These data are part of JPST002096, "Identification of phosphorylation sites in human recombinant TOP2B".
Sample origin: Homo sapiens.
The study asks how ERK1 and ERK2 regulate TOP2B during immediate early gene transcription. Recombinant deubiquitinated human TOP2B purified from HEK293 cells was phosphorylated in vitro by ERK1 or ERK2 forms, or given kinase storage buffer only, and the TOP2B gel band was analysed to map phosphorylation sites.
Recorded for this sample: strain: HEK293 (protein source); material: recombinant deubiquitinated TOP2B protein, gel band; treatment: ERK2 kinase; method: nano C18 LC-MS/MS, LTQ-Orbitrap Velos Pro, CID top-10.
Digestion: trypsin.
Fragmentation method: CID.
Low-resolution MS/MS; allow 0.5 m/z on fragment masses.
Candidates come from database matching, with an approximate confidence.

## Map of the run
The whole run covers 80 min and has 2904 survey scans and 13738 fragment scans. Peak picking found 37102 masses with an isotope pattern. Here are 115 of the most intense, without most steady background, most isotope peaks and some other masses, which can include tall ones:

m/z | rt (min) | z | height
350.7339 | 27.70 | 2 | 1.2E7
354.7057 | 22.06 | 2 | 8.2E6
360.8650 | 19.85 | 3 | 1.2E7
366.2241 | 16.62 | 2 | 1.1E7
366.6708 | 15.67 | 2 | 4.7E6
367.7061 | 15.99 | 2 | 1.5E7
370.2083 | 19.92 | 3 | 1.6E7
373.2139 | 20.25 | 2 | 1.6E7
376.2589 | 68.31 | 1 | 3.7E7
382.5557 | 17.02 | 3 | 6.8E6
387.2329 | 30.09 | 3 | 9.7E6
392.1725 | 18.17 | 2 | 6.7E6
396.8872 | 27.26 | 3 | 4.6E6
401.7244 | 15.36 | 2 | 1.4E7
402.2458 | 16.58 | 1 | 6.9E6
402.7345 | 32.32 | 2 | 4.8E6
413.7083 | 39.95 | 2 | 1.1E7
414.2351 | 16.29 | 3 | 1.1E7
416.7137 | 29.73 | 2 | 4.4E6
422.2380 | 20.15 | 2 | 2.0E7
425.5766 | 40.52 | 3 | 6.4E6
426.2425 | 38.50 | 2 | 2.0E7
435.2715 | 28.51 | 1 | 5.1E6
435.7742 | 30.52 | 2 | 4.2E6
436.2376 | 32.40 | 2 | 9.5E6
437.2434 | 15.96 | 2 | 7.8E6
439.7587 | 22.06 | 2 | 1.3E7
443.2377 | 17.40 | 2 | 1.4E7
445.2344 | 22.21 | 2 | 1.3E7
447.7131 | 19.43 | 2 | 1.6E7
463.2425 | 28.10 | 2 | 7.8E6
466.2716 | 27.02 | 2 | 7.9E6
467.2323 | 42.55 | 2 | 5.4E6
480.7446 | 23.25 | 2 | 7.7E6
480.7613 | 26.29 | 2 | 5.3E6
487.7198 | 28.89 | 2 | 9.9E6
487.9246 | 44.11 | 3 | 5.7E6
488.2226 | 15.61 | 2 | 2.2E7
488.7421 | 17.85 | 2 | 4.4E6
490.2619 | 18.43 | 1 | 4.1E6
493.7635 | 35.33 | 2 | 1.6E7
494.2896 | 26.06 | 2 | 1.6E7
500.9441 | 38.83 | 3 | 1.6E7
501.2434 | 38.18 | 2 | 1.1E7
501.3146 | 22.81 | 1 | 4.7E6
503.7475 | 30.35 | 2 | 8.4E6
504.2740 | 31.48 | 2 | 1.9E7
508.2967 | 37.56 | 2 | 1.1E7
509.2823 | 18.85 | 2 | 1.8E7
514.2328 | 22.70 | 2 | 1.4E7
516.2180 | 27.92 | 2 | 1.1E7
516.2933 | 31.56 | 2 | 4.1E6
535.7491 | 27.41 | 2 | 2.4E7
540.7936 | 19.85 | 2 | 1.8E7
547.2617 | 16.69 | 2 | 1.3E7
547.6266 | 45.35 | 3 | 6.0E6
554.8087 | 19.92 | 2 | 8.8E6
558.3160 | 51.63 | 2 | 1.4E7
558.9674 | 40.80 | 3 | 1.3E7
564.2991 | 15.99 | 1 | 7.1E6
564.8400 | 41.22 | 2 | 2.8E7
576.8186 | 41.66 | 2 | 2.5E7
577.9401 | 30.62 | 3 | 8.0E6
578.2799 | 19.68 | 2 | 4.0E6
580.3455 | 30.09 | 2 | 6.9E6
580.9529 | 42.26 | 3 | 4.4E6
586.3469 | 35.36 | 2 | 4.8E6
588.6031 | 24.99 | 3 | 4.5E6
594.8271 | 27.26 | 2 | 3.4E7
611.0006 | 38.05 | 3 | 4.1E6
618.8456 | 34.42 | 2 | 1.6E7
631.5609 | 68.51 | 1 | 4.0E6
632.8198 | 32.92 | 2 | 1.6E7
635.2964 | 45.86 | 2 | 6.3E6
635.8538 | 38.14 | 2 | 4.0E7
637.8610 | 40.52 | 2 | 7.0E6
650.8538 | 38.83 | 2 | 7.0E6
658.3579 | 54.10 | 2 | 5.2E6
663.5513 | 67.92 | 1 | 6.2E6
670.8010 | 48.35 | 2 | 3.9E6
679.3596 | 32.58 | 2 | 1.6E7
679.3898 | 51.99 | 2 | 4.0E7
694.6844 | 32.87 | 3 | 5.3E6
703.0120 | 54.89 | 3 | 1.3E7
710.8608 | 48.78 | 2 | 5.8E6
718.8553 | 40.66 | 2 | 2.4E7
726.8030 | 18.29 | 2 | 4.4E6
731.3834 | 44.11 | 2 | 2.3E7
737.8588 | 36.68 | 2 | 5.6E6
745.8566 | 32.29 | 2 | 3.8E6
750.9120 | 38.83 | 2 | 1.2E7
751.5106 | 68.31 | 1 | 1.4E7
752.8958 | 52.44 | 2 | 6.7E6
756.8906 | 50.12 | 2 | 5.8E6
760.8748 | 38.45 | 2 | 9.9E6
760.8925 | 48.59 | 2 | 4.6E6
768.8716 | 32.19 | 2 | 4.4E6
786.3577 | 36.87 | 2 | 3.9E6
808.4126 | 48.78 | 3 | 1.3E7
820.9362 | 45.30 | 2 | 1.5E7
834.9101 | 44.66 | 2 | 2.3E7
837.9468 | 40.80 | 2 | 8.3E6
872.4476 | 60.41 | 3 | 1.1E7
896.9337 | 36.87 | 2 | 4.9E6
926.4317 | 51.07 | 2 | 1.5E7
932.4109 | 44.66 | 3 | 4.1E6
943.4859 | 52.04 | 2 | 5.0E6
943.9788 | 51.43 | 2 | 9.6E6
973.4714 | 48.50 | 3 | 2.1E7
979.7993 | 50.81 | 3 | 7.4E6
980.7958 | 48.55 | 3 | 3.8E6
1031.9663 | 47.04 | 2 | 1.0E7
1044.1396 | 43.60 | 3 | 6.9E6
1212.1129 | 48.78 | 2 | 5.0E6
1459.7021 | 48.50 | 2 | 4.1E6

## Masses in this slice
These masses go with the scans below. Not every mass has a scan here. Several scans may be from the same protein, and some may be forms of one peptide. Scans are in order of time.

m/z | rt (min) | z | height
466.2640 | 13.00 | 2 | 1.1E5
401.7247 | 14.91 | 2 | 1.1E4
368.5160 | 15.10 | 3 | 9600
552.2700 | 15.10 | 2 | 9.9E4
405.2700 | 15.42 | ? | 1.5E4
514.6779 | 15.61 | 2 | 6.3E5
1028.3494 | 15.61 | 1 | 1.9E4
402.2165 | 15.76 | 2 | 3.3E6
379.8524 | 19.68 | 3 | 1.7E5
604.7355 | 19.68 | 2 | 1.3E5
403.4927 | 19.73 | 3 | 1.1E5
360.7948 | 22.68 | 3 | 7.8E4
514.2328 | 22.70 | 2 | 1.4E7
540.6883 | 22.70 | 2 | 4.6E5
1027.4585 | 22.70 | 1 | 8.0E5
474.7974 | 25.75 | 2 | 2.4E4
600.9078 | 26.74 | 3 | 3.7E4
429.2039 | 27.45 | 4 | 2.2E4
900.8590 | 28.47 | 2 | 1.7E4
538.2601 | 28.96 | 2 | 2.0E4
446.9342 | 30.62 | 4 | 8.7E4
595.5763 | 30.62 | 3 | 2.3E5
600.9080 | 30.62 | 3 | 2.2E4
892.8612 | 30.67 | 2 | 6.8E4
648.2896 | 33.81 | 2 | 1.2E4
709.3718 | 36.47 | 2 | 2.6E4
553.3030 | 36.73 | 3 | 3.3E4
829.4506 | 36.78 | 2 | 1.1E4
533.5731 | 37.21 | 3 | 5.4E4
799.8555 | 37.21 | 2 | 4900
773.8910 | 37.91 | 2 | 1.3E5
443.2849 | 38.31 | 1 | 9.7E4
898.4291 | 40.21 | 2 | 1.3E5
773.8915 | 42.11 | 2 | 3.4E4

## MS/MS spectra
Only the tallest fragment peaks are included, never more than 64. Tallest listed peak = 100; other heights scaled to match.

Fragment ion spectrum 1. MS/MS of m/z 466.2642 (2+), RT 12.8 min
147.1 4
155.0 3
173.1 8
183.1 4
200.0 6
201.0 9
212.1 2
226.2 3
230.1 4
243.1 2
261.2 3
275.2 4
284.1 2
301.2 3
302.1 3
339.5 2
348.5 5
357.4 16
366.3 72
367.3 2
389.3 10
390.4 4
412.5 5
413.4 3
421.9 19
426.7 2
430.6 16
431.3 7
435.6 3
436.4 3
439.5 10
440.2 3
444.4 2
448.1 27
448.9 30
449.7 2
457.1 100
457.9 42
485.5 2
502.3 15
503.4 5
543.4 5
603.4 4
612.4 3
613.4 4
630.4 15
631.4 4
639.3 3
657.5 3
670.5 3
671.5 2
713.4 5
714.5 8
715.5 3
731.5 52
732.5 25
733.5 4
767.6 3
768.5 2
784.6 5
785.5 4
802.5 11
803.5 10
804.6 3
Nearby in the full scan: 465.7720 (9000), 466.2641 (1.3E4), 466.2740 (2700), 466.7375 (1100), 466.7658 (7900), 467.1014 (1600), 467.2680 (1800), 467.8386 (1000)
Peaks accounted for: 147.1 = y1 | 275.2 = y2 | 389.3 = y3 | 502.3 = y4 | 630.4 = y5 | 731.5 = y6 | 366.3 = y6^2+ | 430.6 = y7^2+ | 201.0 = b2 | 543.4 = b5 | 657.5 = b6 | 613.4 = y5-NH3 | 713.4 = y6-H2O | 714.5 = y6-NH3 | 357.4 = y6-H2O^2+ | 421.9 = y7-H2O^2+ | 183.1 = b2-H2O | 284.1 = b3-H2O | 639.3 = b6-H2O | 173.1 = a2 | 457.1 = parent-H2O^2+ | 503.4 = y4 13C | 631.4 = y5 13C | 715.5 = y6-NH3 13C | 732.5 = y6 13C
ID: AQ(+0.98)TQLNKK
Confidence: highly likely, 95%
Other candidates: none found
From: DNA topoisomerase 2-beta (TOP2B, Q02880)

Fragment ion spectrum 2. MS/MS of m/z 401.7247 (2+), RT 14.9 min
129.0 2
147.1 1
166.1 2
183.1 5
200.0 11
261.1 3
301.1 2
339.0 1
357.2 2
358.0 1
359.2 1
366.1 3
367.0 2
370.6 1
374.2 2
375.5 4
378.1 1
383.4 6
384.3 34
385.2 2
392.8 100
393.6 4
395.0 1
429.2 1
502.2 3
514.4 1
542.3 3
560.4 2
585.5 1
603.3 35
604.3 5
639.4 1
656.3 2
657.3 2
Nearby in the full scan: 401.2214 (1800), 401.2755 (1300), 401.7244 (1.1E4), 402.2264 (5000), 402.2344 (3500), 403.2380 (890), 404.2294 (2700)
Peaks accounted for: 147.1 = y1 | 261.1 = y2 | 374.2 = y3 | 502.2 = y4 | 603.3 = y5 | 200.0 = b2 | 429.2 = b4 | 542.3 = b5 | 656.3 = b6 | 183.1 = b2-NH3 | 392.8 = parent-H2O^2+ | 604.3 = y5 13C
ID: AQTQLNK
Confidence: almost certain, 99%
Other candidates: none found
From: DNA topoisomerase 2-beta (TOP2B, Q02880)

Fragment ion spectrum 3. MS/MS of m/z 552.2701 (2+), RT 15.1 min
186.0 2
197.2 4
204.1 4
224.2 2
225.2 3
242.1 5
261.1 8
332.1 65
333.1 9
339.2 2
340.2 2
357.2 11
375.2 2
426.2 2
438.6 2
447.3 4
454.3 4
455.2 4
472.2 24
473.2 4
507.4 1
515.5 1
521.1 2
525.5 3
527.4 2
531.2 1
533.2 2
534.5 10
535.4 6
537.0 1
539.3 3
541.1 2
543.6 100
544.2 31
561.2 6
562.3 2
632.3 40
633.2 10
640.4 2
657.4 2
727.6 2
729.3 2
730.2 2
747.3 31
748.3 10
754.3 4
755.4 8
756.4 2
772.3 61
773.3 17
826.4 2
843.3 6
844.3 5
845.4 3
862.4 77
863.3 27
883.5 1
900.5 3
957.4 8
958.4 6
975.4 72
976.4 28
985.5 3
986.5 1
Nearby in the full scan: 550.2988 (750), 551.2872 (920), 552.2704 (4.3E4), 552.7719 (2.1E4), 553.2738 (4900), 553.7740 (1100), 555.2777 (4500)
Peaks accounted for: 204.1 = y2 | 261.1 = y3 | 332.1 = y4 | 447.3 = y5 | 561.2 = y6 | 632.3 = y7 | 747.3 = y8 | 862.4 = y9 | 975.4 = y10 | 242.1 = b2 | 357.2 = b3 | 472.2 = b4 | 772.3 = b7 | 843.3 = b8 | 900.5 = b9 | 957.4 = b10 | 729.3 = y8-H2O | 224.2 = b2-H2O | 225.2 = b2-NH3 | 339.2 = b3-H2O | 454.3 = b4-H2O | 455.2 = b4-NH3 | 640.4 = b6-NH3 | 754.3 = b7-H2O | 755.4 = b7-NH3 | 826.4 = b8-NH3 | 543.6 = parent-H2O^2+ | 473.2 = b4 13C | 562.3 = y6 13C | 633.2 = y7 13C | 748.3 = y8 13C | 756.4 = b7-NH3 13C | 773.3 = b7 13C | 863.3 = y9 13C | 976.4 = y10 13C
ID: KLDDANDAGGK
Confidence: almost certain, 99%
Other candidates: none found
From: DNA topoisomerase 2-beta (TOP2B, Q02880)

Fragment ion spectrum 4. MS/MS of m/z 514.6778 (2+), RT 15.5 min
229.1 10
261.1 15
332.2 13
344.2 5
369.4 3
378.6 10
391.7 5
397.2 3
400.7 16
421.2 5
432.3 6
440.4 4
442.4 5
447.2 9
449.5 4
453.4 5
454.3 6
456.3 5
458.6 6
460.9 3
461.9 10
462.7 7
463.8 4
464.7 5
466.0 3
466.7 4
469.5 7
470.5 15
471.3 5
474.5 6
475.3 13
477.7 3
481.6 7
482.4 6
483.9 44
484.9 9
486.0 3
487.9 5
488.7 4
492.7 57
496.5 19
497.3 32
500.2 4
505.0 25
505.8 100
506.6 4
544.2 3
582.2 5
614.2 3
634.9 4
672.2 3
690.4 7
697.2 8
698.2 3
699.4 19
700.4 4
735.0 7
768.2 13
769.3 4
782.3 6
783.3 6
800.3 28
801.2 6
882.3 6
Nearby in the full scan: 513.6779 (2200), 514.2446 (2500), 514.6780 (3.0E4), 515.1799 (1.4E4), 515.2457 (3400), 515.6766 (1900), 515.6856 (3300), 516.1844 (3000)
Relative to scan 3, this peptide measures about 75.18 Da lighter. Recurring here: that scan's y3 and y4. Moved by the same mass: that scan's b7 to 697.2 (b6 here), b8 to 768.2 (b7 here), b10 to 882.3 (b9 here).
Peaks accounted for: 261.1 = y3 | 332.2 = y4 | 500.2 = y5 | 614.2 = y6 | 800.3 = y8 | 400.7 = y8^2+ | 229.1 = b2 | 344.2 = b3 | 697.2 = b6 | 768.2 = b7 | 882.3 = b9 | 782.3 = y8-H2O | 397.2 = b4-H2O | 505.8 = parent-H2O^2+ | 698.2 = b6 13C | 769.3 = b7 13C | 801.2 = y8 13C
ID: LDDANDAGGK and an iron(III) ion in place of three protons (+52.911 Da), position not fixed by the fragments
Confidence: highly likely, 90%
Other candidates: none found
From: DNA topoisomerase 2-beta (TOP2B, Q02880)

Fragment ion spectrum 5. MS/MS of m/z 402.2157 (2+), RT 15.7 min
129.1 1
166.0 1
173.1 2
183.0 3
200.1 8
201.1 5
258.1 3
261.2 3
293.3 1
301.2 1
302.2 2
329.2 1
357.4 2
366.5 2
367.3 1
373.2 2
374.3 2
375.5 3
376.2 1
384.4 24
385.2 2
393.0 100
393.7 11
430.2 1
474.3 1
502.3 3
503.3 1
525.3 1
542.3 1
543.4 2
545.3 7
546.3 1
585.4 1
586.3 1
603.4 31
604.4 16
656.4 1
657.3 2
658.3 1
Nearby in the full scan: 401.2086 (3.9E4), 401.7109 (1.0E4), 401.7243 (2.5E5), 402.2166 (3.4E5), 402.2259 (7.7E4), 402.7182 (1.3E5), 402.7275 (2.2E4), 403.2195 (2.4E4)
Compared with scan 2, this peptide measures about 0.98 Da heavier. The peaks in common include scan 2's y2, y3, y4 and y5.
Peaks accounted for: 261.2 = y2 | 374.3 = y3 | 502.3 = y4 | 603.4 = y5 | 657.3 = b6 | 183.0 = b2-H2O | 173.1 = a2 | 393.0 = parent-H2O^2+ | 503.3 = y4 13C | 604.4 = y5 13C | 658.3 = b6 13C
ID: AQ(+0.98)TQLNK
Confidence: about even, 55%
Other candidates: AQTQ(+0.98)LNK (about even, 40%)
Positional isomers that this scan does not fully resolve.
From: DNA topoisomerase 2-beta (TOP2B, Q02880)

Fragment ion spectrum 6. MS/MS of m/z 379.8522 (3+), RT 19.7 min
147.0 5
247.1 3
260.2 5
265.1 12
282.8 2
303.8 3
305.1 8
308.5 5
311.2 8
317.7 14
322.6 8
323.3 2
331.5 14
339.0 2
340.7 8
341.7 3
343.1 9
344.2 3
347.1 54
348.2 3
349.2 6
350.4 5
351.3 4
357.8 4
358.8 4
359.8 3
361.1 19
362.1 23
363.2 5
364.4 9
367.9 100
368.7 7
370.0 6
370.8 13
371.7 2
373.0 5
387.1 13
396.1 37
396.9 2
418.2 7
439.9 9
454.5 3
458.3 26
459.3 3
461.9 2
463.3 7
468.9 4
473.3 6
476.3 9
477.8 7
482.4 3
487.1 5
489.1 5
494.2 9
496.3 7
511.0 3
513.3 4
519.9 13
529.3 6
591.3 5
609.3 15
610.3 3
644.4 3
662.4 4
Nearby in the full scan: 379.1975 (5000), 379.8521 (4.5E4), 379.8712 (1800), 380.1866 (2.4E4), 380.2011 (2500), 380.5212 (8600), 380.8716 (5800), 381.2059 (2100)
Peaks accounted for: none
ID: no confident match

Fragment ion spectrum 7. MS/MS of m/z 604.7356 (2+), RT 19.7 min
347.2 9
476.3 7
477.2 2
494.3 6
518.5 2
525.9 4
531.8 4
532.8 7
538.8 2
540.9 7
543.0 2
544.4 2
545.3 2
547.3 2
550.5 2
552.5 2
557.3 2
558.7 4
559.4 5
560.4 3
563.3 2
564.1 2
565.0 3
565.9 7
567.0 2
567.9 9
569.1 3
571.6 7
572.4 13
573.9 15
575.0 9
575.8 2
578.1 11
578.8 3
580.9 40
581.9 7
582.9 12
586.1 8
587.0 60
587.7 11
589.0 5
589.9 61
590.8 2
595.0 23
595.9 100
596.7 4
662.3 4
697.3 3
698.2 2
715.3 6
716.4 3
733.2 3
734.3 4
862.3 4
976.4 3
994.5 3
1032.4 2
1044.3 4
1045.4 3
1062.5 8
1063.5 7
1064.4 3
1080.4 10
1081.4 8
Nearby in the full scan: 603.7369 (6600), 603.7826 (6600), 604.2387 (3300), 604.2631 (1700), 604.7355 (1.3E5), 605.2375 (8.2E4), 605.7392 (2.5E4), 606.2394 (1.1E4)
Peaks accounted for: 347.2 = y3 | 547.3 = y5 | 1080.4 = y9 | 494.3 = b4 | 662.3 = b5 | 733.2 = b6 | 862.3 = b7 | 1062.5 = b9 | 697.3 = y6-H2O | 976.4 = y8-NH3 | 595.9 = parent-H2O^2+ | 1081.4 = y9 13C
ID: KSYDDAESLK + an iron(III) ion in place of three protons (+52.911 Da) (site open)
Confidence: highly likely, 90%
Other candidates: none found
From: DNA topoisomerase 2-beta (TOP2B, Q02880)

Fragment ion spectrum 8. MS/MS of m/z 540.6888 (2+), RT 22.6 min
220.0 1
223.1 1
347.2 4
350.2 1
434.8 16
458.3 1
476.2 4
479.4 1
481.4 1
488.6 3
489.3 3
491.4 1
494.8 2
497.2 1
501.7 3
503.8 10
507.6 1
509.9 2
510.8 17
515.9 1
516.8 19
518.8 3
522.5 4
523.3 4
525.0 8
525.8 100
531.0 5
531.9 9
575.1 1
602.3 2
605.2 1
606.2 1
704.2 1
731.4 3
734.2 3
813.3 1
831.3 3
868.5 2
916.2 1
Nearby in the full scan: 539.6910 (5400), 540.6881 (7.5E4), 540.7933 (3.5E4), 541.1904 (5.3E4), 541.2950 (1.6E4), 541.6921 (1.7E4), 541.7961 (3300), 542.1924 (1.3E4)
Peaks accounted for: 347.2 = y3 | 476.2 = y4 | 734.2 = b6 | 531.9 = parent-H2O^2+
ID: SYDDAESLK plus an iron(III) ion in place of three protons (+52.911 Da), site not determined
Confidence: about even, 40%
Other candidates: none found
From: DNA topoisomerase 2-beta (TOP2B, Q02880), if the peptide is right

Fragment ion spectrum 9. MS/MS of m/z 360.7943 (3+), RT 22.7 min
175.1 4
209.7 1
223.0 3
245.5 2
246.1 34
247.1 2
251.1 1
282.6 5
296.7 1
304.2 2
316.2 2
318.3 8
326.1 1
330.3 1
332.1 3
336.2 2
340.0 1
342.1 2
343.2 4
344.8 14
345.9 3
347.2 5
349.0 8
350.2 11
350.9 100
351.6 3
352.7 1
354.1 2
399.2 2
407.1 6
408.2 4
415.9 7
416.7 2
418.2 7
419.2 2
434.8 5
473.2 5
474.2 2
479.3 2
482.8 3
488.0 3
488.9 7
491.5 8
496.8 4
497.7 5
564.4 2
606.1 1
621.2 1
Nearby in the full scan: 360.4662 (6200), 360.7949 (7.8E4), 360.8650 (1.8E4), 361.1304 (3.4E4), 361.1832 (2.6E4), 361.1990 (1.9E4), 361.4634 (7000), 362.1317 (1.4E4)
Peaks accounted for: none
ID: unassigned

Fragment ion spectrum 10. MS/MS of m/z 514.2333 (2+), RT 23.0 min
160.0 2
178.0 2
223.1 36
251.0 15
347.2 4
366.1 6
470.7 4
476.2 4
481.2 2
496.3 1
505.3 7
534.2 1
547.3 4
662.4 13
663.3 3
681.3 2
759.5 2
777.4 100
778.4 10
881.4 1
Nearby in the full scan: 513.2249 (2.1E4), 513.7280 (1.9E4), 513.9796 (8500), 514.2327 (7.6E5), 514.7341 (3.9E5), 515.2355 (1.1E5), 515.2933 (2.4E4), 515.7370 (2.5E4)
Relative to scan 7, the neutral mass is about 181.00 Da lighter. The peaks in common include that scan's y3 and y5. Shifted by that mass: scan 7's b5 to 481.2 (b4 here), b7 to 681.3 (b6 here), b9 to 881.4 (b8 here).
Peaks accounted for: 347.2 = y3 | 476.2 = y4 | 547.3 = y5 | 662.4 = y6 | 777.4 = y7 | 470.7 = y8^2+ | 251.0 = b2 | 366.1 = b3 | 481.2 = b4 | 681.3 = b6 | 881.4 = b8 | 534.2 = b5-H2O | 223.1 = a2 | 505.3 = parent-H2O^2+ | 778.4 = y7 13C
ID: SYDDAESLK
Confidence: almost certain, 99%
Other candidates: none found
From: DNA topoisomerase 2-beta (TOP2B, Q02880)

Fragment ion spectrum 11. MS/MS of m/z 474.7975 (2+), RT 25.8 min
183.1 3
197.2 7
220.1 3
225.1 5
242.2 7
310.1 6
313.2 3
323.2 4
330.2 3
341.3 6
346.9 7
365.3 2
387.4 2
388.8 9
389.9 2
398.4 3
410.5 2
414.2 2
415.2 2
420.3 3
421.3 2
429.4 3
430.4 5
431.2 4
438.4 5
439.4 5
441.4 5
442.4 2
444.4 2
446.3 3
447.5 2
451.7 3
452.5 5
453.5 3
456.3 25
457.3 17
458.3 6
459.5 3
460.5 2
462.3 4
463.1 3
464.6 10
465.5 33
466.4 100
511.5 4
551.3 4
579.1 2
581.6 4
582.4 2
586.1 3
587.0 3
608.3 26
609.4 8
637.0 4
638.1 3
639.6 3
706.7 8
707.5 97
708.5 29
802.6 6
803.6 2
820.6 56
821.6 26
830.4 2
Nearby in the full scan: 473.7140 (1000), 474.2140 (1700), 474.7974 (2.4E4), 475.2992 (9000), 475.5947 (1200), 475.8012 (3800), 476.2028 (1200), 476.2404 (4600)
Peaks accounted for: 438.4 = y3 | 551.3 = y4 | 608.3 = y5 | 707.5 = y6 | 820.6 = y7 | 242.2 = b2 | 341.3 = b3 | 398.4 = b4 | 511.5 = b5 | 639.6 = b6 | 420.3 = y3-H2O | 465.5 = parent-H2O^2+ | 609.4 = y5 13C | 708.5 = y6 13C | 821.6 = y7 13C
ID: KIVGLQYK
Confidence: almost certain, 99%
Other candidates: none found
From: DNA topoisomerase 2-beta (TOP2B, Q02880) (or a close relative)

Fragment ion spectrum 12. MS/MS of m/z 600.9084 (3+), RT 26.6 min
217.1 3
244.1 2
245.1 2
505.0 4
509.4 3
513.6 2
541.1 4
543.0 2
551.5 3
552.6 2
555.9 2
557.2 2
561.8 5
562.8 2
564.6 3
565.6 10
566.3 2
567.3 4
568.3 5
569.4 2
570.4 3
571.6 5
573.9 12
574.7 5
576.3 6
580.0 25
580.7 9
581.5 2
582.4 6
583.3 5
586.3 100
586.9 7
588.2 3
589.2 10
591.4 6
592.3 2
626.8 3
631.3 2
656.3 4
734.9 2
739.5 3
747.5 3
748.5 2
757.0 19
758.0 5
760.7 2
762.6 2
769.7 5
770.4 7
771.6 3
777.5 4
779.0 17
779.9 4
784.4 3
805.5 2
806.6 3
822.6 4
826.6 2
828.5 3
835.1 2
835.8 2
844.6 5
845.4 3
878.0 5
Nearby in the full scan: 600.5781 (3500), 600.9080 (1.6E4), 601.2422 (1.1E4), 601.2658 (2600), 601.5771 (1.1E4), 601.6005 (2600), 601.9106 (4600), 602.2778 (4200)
Peaks accounted for: 656.3 = y6 | 784.4 = y7 | 779.0 = y13^2+ | 217.1 = a2 | 589.2 = y10-H2O^2+ or b5-NH3
ID: IMIM(+15.99)TDQDQDGSHIK and an iron(III) ion in place of three protons (+52.911 Da), position not fixed by the fragments
Confidence: less likely, 35%
Other candidates: none found
From: DNA topoisomerase 2-beta (TOP2B, Q02880) (or a close relative), if the peptide is right

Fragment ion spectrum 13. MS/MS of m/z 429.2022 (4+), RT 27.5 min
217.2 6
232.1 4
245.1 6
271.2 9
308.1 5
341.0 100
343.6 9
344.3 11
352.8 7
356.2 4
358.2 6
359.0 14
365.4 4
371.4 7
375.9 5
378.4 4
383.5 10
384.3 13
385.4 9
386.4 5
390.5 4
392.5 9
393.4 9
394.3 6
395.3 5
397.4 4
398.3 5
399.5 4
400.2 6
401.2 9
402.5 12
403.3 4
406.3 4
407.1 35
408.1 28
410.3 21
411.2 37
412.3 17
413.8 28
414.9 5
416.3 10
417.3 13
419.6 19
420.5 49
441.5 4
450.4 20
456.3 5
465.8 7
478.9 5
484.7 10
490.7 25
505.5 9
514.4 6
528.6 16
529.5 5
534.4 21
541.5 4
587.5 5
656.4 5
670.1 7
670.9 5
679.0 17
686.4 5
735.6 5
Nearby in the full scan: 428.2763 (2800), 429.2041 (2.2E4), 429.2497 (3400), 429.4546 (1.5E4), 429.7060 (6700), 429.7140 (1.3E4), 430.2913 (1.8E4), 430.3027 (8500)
Peaks accounted for: 271.2 = y5^2+ | 656.4 = y6 | 450.4 = y8^2+ | 514.4 = y9^2+ | 679.0 = y12^2+ | 490.7 = y13^3+ | 534.4 = y14^3+ | 245.1 = b2 | 358.2 = b3 | 217.2 = a2
ID: IMIMT(-18.01)DQDQDGSHIK
Confidence: about even, 45%
Other candidates: IMIMTD(-18.01)QDQDGSHIK (less likely, 35%); IMIMTDQD(-18.01)QDGSHIK (less likely, 5%)
Positional isomers that this scan does not fully resolve.
From: DNA topoisomerase 2-beta (TOP2B, Q02880) (or a close relative)

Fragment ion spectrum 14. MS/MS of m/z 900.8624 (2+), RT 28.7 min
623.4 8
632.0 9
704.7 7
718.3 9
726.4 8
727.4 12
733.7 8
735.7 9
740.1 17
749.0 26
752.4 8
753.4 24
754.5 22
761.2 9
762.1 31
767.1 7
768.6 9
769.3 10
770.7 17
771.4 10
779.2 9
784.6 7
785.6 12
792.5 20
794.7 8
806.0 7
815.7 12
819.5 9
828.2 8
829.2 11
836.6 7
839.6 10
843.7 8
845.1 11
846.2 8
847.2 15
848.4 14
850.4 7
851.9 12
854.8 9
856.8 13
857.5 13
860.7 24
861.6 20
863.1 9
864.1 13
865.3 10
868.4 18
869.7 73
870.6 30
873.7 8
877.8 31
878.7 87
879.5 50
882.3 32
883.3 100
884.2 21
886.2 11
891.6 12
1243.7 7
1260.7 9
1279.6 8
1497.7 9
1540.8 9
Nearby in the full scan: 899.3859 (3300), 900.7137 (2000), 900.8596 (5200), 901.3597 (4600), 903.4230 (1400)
Peaks accounted for: none
ID: unidentified

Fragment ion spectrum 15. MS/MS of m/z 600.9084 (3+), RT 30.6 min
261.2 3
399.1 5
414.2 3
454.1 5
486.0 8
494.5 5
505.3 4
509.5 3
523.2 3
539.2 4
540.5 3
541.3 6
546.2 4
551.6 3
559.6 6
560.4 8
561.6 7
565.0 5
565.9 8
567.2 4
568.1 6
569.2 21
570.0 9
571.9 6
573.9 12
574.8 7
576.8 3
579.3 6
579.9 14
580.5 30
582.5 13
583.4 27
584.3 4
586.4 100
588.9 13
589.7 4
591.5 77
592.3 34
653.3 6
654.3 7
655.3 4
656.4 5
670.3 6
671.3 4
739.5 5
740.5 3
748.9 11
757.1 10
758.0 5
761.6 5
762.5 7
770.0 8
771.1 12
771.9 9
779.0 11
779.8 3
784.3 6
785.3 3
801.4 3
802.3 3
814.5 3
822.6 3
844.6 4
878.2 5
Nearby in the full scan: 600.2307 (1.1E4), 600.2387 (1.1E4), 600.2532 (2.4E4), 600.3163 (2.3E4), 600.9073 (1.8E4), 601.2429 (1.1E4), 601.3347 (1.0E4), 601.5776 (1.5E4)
Peaks accounted for: 541.3 = y5 | 656.4 = y6 | 771.1 = y13^2+ | 261.2 = b2 | 505.3 = b4
ID: IM(+15.99)IMTDQDQDGSHIK with an iron(III) ion in place of three protons (+52.911 Da) (unlocalised)
Confidence: less likely, 20%
Other candidates: IMIM(+15.99)TDQDQDGSHIK, carrying an iron(III) ion in place of three protons (+52.911 Da) at an undetermined site (less likely, 15%)
Positional isomers that this scan does not fully resolve.
From: DNA topoisomerase 2-beta (TOP2B, Q02880) (or a close relative), if the peptide is right

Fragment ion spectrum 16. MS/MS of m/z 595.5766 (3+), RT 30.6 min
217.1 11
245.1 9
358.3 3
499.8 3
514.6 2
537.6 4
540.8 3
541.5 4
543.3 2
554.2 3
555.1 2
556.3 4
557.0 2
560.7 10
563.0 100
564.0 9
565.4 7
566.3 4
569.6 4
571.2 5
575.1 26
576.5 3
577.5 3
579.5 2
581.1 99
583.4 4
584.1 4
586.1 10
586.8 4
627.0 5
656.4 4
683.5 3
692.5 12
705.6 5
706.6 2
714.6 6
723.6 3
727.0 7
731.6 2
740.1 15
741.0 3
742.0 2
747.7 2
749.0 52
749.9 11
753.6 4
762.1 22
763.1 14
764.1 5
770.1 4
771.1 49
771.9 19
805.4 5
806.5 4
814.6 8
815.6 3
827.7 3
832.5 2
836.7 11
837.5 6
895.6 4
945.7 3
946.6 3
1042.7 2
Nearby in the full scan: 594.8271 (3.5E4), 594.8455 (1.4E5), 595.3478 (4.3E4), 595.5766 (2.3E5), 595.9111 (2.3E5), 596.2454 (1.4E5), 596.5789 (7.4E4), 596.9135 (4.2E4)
Peaks accounted for: 656.4 = y6 | 540.8 = y9^2+ | 771.1 = y13^2+ | 836.7 = y14^2+ | 245.1 = b2 | 358.3 = b3 | 217.1 = a2 | 762.1 = y13-H2O^2+ or y13-NH3^2+
ID: IMIMTDQDQDGSHIK and an iron(III) ion in place of three protons (+52.911 Da), position not fixed by the fragments
Confidence: highly likely, 90%
Other candidates: none found
From: DNA topoisomerase 2-beta (TOP2B, Q02880) (or a close relative)

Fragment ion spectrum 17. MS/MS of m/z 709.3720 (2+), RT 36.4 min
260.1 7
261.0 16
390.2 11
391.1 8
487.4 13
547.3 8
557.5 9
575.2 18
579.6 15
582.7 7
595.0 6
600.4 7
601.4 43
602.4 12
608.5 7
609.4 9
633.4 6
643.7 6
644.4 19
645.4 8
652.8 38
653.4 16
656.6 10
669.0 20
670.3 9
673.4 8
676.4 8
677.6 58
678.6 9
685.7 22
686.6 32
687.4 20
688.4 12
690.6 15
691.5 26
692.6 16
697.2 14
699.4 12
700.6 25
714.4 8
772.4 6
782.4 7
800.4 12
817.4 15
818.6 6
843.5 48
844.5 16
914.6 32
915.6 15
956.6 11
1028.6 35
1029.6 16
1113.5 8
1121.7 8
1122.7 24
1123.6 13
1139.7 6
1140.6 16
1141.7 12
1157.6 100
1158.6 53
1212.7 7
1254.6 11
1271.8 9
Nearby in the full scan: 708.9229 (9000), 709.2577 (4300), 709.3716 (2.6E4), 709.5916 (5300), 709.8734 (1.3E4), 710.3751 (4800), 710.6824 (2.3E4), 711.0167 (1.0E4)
Peaks accounted for: 260.1 = y2 | 487.4 = y4 | 601.4 = y5 | 714.4 = y6 | 843.5 = y7 | 914.6 = y8 | 1028.6 = y9 | 1157.6 = y10 | 579.6 = y10^2+ | 652.8 = y11^2+ | 261.0 = b2 | 390.2 = b3 | 575.2 = b5 | 817.4 = b7 | 1271.8 = b11 | 1139.7 = y10-H2O | 800.4 = b7-NH3 | 1254.6 = b11-NH3 | 547.3 = a5 | 1140.6 = y10-NH3 or b10-H2O | 700.6 = parent-H2O^2+ | 602.4 = y5 13C | 818.6 = b7 13C | 844.5 = y7 13C | 915.6 = y8 13C | 1029.6 = y9 13C
ID: IM(+15.99)ENAEINNIIK
Confidence: almost certain, 99%
Other candidates: none found
From: DNA topoisomerase 2-beta (TOP2B, Q02880) (or a close relative)

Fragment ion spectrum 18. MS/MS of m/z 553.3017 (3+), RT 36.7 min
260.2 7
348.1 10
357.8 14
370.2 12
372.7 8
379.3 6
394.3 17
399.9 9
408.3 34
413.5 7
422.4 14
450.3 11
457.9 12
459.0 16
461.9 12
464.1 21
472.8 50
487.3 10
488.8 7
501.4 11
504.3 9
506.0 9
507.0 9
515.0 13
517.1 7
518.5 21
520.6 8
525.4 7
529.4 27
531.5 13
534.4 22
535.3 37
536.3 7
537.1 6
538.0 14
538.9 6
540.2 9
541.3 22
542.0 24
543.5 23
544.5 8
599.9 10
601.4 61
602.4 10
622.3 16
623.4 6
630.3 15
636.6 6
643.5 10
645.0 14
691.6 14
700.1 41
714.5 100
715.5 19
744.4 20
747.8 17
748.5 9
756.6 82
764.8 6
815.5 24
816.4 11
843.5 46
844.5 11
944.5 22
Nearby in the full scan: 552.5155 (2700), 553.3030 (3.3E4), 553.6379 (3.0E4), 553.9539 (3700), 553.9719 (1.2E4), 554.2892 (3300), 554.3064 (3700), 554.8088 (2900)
Relative to scan 17, the neutral mass is about 240.15 Da heavier. Recurring here: that scan's y2, y4, y5, y6 and y7. Shifted by that mass: scan 17's b2 to 501.4 (b4 here), b3 to 630.3 (b5 here), b5 to 815.5 (b7 here).
Peaks accounted for: 260.2 = y2 | 487.3 = y4 | 601.4 = y5 | 714.5 = y6 | 357.8 = y6^2+ | 843.5 = y7 | 422.4 = y7^2+ | 457.9 = y8^2+ | 515.0 = y9^2+ | 645.0 = y11^2+ | 370.2 = b3 | 501.4 = b4 | 630.3 = b5 | 744.4 = b6 | 372.7 = b6^2+ | 815.5 = b7 | 408.3 = b7^2+ | 944.5 = b8 | 472.8 = b8^2+ | 529.4 = b9^2+ | 643.5 = b11^2+ | 700.1 = b12^2+ | 756.6 = b13^2+ | 413.5 = y7-H2O^2+ | 602.4 = y5 13C | 715.5 = y6 13C | 816.4 = b7 13C | 844.5 = y7 13C
ID: KQIMENAEINNIIK
Confidence: almost certain, 99%
Other candidates: none found
From: DNA topoisomerase 2-beta (TOP2B, Q02880) (or a close relative)

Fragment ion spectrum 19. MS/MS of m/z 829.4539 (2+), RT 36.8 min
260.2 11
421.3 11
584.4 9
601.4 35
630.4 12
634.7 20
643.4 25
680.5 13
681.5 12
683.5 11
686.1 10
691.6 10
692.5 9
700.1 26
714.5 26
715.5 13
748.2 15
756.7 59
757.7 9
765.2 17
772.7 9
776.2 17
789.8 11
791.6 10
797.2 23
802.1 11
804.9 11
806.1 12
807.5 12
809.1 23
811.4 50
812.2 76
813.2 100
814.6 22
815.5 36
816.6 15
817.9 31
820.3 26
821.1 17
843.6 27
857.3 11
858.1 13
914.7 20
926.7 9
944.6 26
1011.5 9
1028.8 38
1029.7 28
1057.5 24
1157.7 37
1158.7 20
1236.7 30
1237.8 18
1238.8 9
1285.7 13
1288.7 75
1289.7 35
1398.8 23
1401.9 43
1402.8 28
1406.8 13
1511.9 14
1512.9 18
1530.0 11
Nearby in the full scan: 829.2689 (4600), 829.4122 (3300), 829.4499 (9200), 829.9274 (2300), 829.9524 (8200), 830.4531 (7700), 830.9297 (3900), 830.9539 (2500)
The same neutral mass as scan 18, at another charge and at about the same time. Recurring here: scan 18's b5, b7, b8, b12^2+, y2, y5, y6 and y7.
Peaks accounted for: 260.2 = y2 | 601.4 = y5 | 714.5 = y6 | 843.6 = y7 | 914.7 = y8 | 1028.8 = y9 | 1157.7 = y10 | 1288.7 = y11 | 1401.9 = y12 | 1530.0 = y13 | 630.4 = b5 | 815.5 = b7 | 944.6 = b8 | 1057.5 = b9 | 1285.7 = b11 | 1398.8 = b12 | 700.1 = b12^2+ | 1511.9 = b13 | 584.4 = y5-NH3 | 1011.5 = y9-NH3 | 1512.9 = y13-NH3 | 756.7 = b13^2+ or y13-H2O^2+ | 715.5 = y6 13C | 816.6 = b7 13C | 1029.7 = y9 13C | 1158.7 = y10 13C | 1289.7 = y11 13C | 1402.8 = y12 13C
ID: KQIMENAEINNIIK
Confidence: almost certain, 99%
Other candidates: none found
From: DNA topoisomerase 2-beta (TOP2B, Q02880) (or a close relative)

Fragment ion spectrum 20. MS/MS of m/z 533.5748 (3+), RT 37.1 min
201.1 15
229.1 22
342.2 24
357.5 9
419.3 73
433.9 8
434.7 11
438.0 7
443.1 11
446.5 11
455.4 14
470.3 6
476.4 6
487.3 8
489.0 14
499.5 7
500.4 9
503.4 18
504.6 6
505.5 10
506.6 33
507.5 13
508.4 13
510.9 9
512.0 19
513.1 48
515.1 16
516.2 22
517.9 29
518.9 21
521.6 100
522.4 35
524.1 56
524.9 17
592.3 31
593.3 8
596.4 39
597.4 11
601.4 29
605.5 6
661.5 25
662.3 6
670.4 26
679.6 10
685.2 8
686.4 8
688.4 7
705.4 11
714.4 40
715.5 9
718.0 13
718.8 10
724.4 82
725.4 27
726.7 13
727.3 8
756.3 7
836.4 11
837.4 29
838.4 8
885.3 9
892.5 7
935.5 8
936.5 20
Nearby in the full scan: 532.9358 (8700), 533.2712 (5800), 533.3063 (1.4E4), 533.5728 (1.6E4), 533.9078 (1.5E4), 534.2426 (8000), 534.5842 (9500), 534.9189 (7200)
Against scan 17, the neutral mass is about 180.97 Da heavier. Recurring here: scan 17's y4, y5 and y6. Moved by the same mass: that scan's b5 to 756.3 (b6 here).
Peaks accounted for: 487.3 = y4 | 601.4 = y5 | 714.4 = y6 | 515.1 = y9^2+ | 679.6 = y11^2+ | 685.2 = b5 | 756.3 = b6 | 885.3 = b7 | 443.1 = b7^2+ | 470.3 = y4-NH3 | 718.0 = b12-H2O^2+ | 670.4 = b11^2+ or y11-H2O^2+ | 715.5 = y6 13C
ID: QIM(+15.99)ENAEINNIIK plus an iron(III) ion in place of three protons (+52.911 Da), site not determined
Confidence: highly likely, 90%
Other candidates: none found
From: DNA topoisomerase 2-beta (TOP2B, Q02880) (or a close relative)

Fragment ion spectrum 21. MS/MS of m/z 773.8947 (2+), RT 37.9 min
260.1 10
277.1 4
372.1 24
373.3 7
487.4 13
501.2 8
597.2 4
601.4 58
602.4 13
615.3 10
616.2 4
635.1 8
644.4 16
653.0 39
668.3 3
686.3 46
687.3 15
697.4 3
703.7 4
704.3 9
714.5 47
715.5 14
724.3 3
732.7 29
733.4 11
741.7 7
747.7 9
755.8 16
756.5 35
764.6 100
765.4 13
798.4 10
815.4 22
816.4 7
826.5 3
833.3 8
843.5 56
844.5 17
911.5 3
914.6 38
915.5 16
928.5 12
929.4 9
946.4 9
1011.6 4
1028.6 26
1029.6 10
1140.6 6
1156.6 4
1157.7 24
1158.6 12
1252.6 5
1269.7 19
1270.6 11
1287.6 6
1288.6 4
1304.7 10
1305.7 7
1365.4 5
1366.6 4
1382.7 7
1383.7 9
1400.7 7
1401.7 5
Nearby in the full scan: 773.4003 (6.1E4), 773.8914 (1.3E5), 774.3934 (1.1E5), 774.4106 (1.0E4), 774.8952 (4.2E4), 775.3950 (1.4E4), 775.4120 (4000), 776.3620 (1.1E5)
Compared with scan 20, this peptide measures about 51.93 Da lighter. Recurring here: scan 20's y4, y5 and y6. Moved by the same mass: that scan's b6 to 704.3, b7 to 833.3.
Peaks accounted for: 260.1 = y2 | 487.4 = y4 | 601.4 = y5 | 714.5 = y6 | 843.5 = y7 | 914.6 = y8 | 1028.6 = y9 | 1157.7 = y10 | 1304.7 = y11 | 653.0 = y11^2+ | 704.3 = b6 | 833.3 = b7 | 946.4 = b8 | 1287.6 = b11 | 1400.7 = b12 | 826.5 = y7-NH3 | 1011.6 = y9-NH3 | 1140.6 = y10-NH3 | 372.1 = b3-H2O | 501.2 = b4-H2O | 615.3 = b5-H2O | 686.3 = b6-H2O | 815.4 = b7-H2O | 928.5 = b8-H2O | 1156.6 = b10-H2O | 1269.7 = b11-H2O | 1382.7 = b12-H2O | 1383.7 = b12-NH3 | 764.6 = parent-H2O^2+ | 602.4 = y5 13C | 715.5 = y6 13C | 844.5 = y7 13C | 915.5 = y8 13C | 1029.6 = y9 13C | 1158.6 = y10 13C | 1288.6 = b11 13C | 1305.7 = y11 13C | 1401.7 = b12 13C
ID: Q(+0.98)IM(+15.99)ENAEINNIIK
Confidence: about even, 60%
Other candidates: QIM(+15.99)EN(+0.98)AEINNIIK (less likely, 35%)
Positional isomers that this scan does not fully resolve.
From: DNA topoisomerase 2-beta (TOP2B, Q02880) (or a close relative)

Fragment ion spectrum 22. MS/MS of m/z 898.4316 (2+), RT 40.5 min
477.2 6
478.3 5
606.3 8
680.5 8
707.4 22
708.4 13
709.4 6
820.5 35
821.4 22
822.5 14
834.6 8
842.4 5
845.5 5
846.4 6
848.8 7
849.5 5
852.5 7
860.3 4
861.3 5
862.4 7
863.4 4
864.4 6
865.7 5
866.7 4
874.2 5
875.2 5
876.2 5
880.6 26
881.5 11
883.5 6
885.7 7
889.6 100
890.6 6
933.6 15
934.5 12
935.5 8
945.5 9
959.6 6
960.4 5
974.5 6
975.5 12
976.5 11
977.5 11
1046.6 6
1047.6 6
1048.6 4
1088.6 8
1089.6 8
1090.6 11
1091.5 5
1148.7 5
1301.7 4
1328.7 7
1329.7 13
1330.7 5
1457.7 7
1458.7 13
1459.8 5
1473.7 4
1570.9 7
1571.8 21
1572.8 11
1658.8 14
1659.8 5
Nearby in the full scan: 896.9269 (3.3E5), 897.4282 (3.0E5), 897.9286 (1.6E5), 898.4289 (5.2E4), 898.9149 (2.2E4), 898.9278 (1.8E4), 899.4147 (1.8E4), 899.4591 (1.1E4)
Peaks accounted for: 477.2 = y5 | 606.3 = y6 | 707.4 = y7 | 820.5 = y8 | 933.6 = y9 | 1046.6 = y10 | 1458.7 = y13 | 1571.8 = y14 | 1658.8 = y15 | 976.5 = b8 | 1089.6 = b9 | 845.5 = b7-H2O | 846.4 = b7-NH3 | 1301.7 = b11-H2O | 1473.7 = b13-H2O | 889.6 = parent-H2O^2+ | 821.4 = y8 13C | 1459.8 = y13 13C | 1572.8 = y14 13C | 1659.8 = y15 13C
ID: HSLEC(+57.02)TLILTEGDSAK plus a sodium ion in place of a proton (+21.982 Da), site not determined
Confidence: highly likely, 90%
Other candidates: none found
From: DNA topoisomerase 2-beta (TOP2B, Q02880)

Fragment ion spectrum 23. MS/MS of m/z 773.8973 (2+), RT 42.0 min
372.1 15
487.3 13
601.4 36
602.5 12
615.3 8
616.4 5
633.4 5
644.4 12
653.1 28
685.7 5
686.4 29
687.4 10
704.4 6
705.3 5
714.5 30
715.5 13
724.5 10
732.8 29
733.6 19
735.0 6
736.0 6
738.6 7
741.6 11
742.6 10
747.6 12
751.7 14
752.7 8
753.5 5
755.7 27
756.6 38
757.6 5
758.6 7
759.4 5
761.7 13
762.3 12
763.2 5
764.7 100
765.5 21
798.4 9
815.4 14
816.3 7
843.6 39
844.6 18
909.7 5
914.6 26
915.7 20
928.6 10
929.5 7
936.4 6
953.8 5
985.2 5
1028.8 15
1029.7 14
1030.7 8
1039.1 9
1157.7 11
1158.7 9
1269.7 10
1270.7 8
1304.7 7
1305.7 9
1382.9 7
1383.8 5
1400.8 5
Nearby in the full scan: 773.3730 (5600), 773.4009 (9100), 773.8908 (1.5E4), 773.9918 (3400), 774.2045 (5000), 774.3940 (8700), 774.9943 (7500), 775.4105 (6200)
Against scan 20, this peptide measures about 51.92 Da lighter. The peaks in common include scan 20's y4, y5 and y6. Shifted by that mass: scan 20's b5 to 633.4, b6 to 704.4.
Peaks accounted for: 487.3 = y4 | 601.4 = y5 | 714.5 = y6 | 843.6 = y7 | 914.6 = y8 | 1305.7 = y11 | 633.4 = b5 | 704.4 = b6 | 372.1 = b3-NH3 | 615.3 = b5-H2O | 686.4 = b6-H2O | 815.4 = b7-H2O | 928.6 = b8-H2O | 1269.7 = b11-H2O | 1382.9 = b12-H2O | 764.7 = parent-H2O^2+ | 602.5 = y5 13C | 715.5 = y6 13C | 816.3 = b7-H2O 13C | 844.6 = y7 13C | 1270.7 = b11-H2O 13C
ID: QIM(+15.99)EN(+0.98)AEINNIIK
Confidence: more likely than not, 75%
Other candidates: Q(+0.98)IM(+15.99)ENAEINNIIK (less likely, 25%)
Positional isomers that this scan does not fully resolve.
From: DNA topoisomerase 2-beta (TOP2B, Q02880) (or a close relative)

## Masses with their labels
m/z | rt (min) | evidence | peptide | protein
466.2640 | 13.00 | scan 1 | AQ(+0.98)TQLNKK | TOP2B
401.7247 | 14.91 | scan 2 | AQTQLNK | TOP2B
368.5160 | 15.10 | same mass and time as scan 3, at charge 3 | KLDDANDAGGK | TOP2B
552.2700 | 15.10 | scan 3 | KLDDANDAGGK | TOP2B
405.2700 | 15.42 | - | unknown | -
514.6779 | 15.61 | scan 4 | LDDANDAGGK plus an iron(III) ion in place of three protons (+52.911 Da), site not determined | TOP2B
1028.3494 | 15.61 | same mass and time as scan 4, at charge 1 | LDDANDAGGK + an iron(III) ion in place of three protons (+52.911 Da) (site open) | TOP2B
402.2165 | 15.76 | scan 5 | AQ(+0.98)TQLNK (site uncertain) | TOP2B
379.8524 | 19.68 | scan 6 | unknown | -
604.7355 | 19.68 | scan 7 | KSYDDAESLK + an iron(III) ion in place of three protons (+52.911 Da) (site open) | TOP2B
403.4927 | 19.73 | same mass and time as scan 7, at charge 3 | KSYDDAESLK + an iron(III) ion in place of three protons (+52.911 Da) (site open) | TOP2B
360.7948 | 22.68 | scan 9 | unknown | -
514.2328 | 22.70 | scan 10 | SYDDAESLK | TOP2B
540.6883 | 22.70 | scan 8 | SYDDAESLK plus an iron(III) ion in place of three protons (+52.911 Da), site not determined (only a guess) | TOP2B, if the peptide is right
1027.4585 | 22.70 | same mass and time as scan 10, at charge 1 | SYDDAESLK | TOP2B
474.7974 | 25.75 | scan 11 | KIVGLQYK | TOP2B (or a close relative)
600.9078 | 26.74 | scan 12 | IMIM(+15.99)TDQDQDGSHIK, carrying an iron(III) ion in place of three protons (+52.911 Da) at an undetermined site (only a guess) | TOP2B (or a close relative), if the peptide is right
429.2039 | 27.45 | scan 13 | IMIMT(-18.01)DQDQDGSHIK (site uncertain) | TOP2B (or a close relative)
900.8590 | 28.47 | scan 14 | unknown | -
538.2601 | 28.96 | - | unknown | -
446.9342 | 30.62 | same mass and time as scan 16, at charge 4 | IMIMTDQDQDGSHIK + an iron(III) ion in place of three protons (+52.911 Da) (site open) | TOP2B (or a close relative)
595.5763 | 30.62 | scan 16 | IMIMTDQDQDGSHIK with an iron(III) ion in place of three protons (+52.911 Da); the site is not settled | TOP2B (or a close relative)
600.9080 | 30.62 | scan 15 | IM(+15.99)IMTDQDQDGSHIK with an iron(III) ion in place of three protons (+52.911 Da); the site is not settled (only a guess) | TOP2B (or a close relative), if the peptide is right
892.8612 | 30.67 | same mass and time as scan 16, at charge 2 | IMIMTDQDQDGSHIK + an iron(III) ion in place of three protons (+52.911 Da) (site open) | TOP2B (or a close relative)
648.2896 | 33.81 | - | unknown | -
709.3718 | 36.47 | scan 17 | IM(+15.99)ENAEINNIIK | TOP2B (or a close relative)
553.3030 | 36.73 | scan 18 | KQIMENAEINNIIK | TOP2B (or a close relative)
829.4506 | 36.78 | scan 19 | KQIMENAEINNIIK | TOP2B (or a close relative)
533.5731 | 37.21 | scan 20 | QIM(+15.99)ENAEINNIIK, carrying an iron(III) ion in place of three protons (+52.911 Da) at an undetermined site | TOP2B (or a close relative)
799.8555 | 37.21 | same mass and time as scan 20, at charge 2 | QIM(+15.99)ENAEINNIIK + an iron(III) ion in place of three protons (+52.911 Da) (site open) | TOP2B (or a close relative)
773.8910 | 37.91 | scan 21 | Q(+0.98)IM(+15.99)ENAEINNIIK (site uncertain) | TOP2B (or a close relative)
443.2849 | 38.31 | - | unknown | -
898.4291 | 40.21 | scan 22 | HSLEC(+57.02)TLILTEGDSAK and a sodium ion in place of a proton (+21.982 Da), position not fixed by the fragments | TOP2B
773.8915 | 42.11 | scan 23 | QIM(+15.99)EN(+0.98)AEINNIIK (site uncertain) | TOP2B (or a close relative)

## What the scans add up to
- Scans 1, 2, 3, 4, 5, 7, 10, 11, 13, 16, 17, 18, 19, 20, 21, 22 and 23: 12 peptides of DNA topoisomerase 2-beta (TOP2B, Q02880). These scans cover residues 440-447, 461-487, 520-550 and 557-571 of its 1626 residues. 5 of the peptides could also come from a close relative. Scans 8, 12 and 15 may belong here too.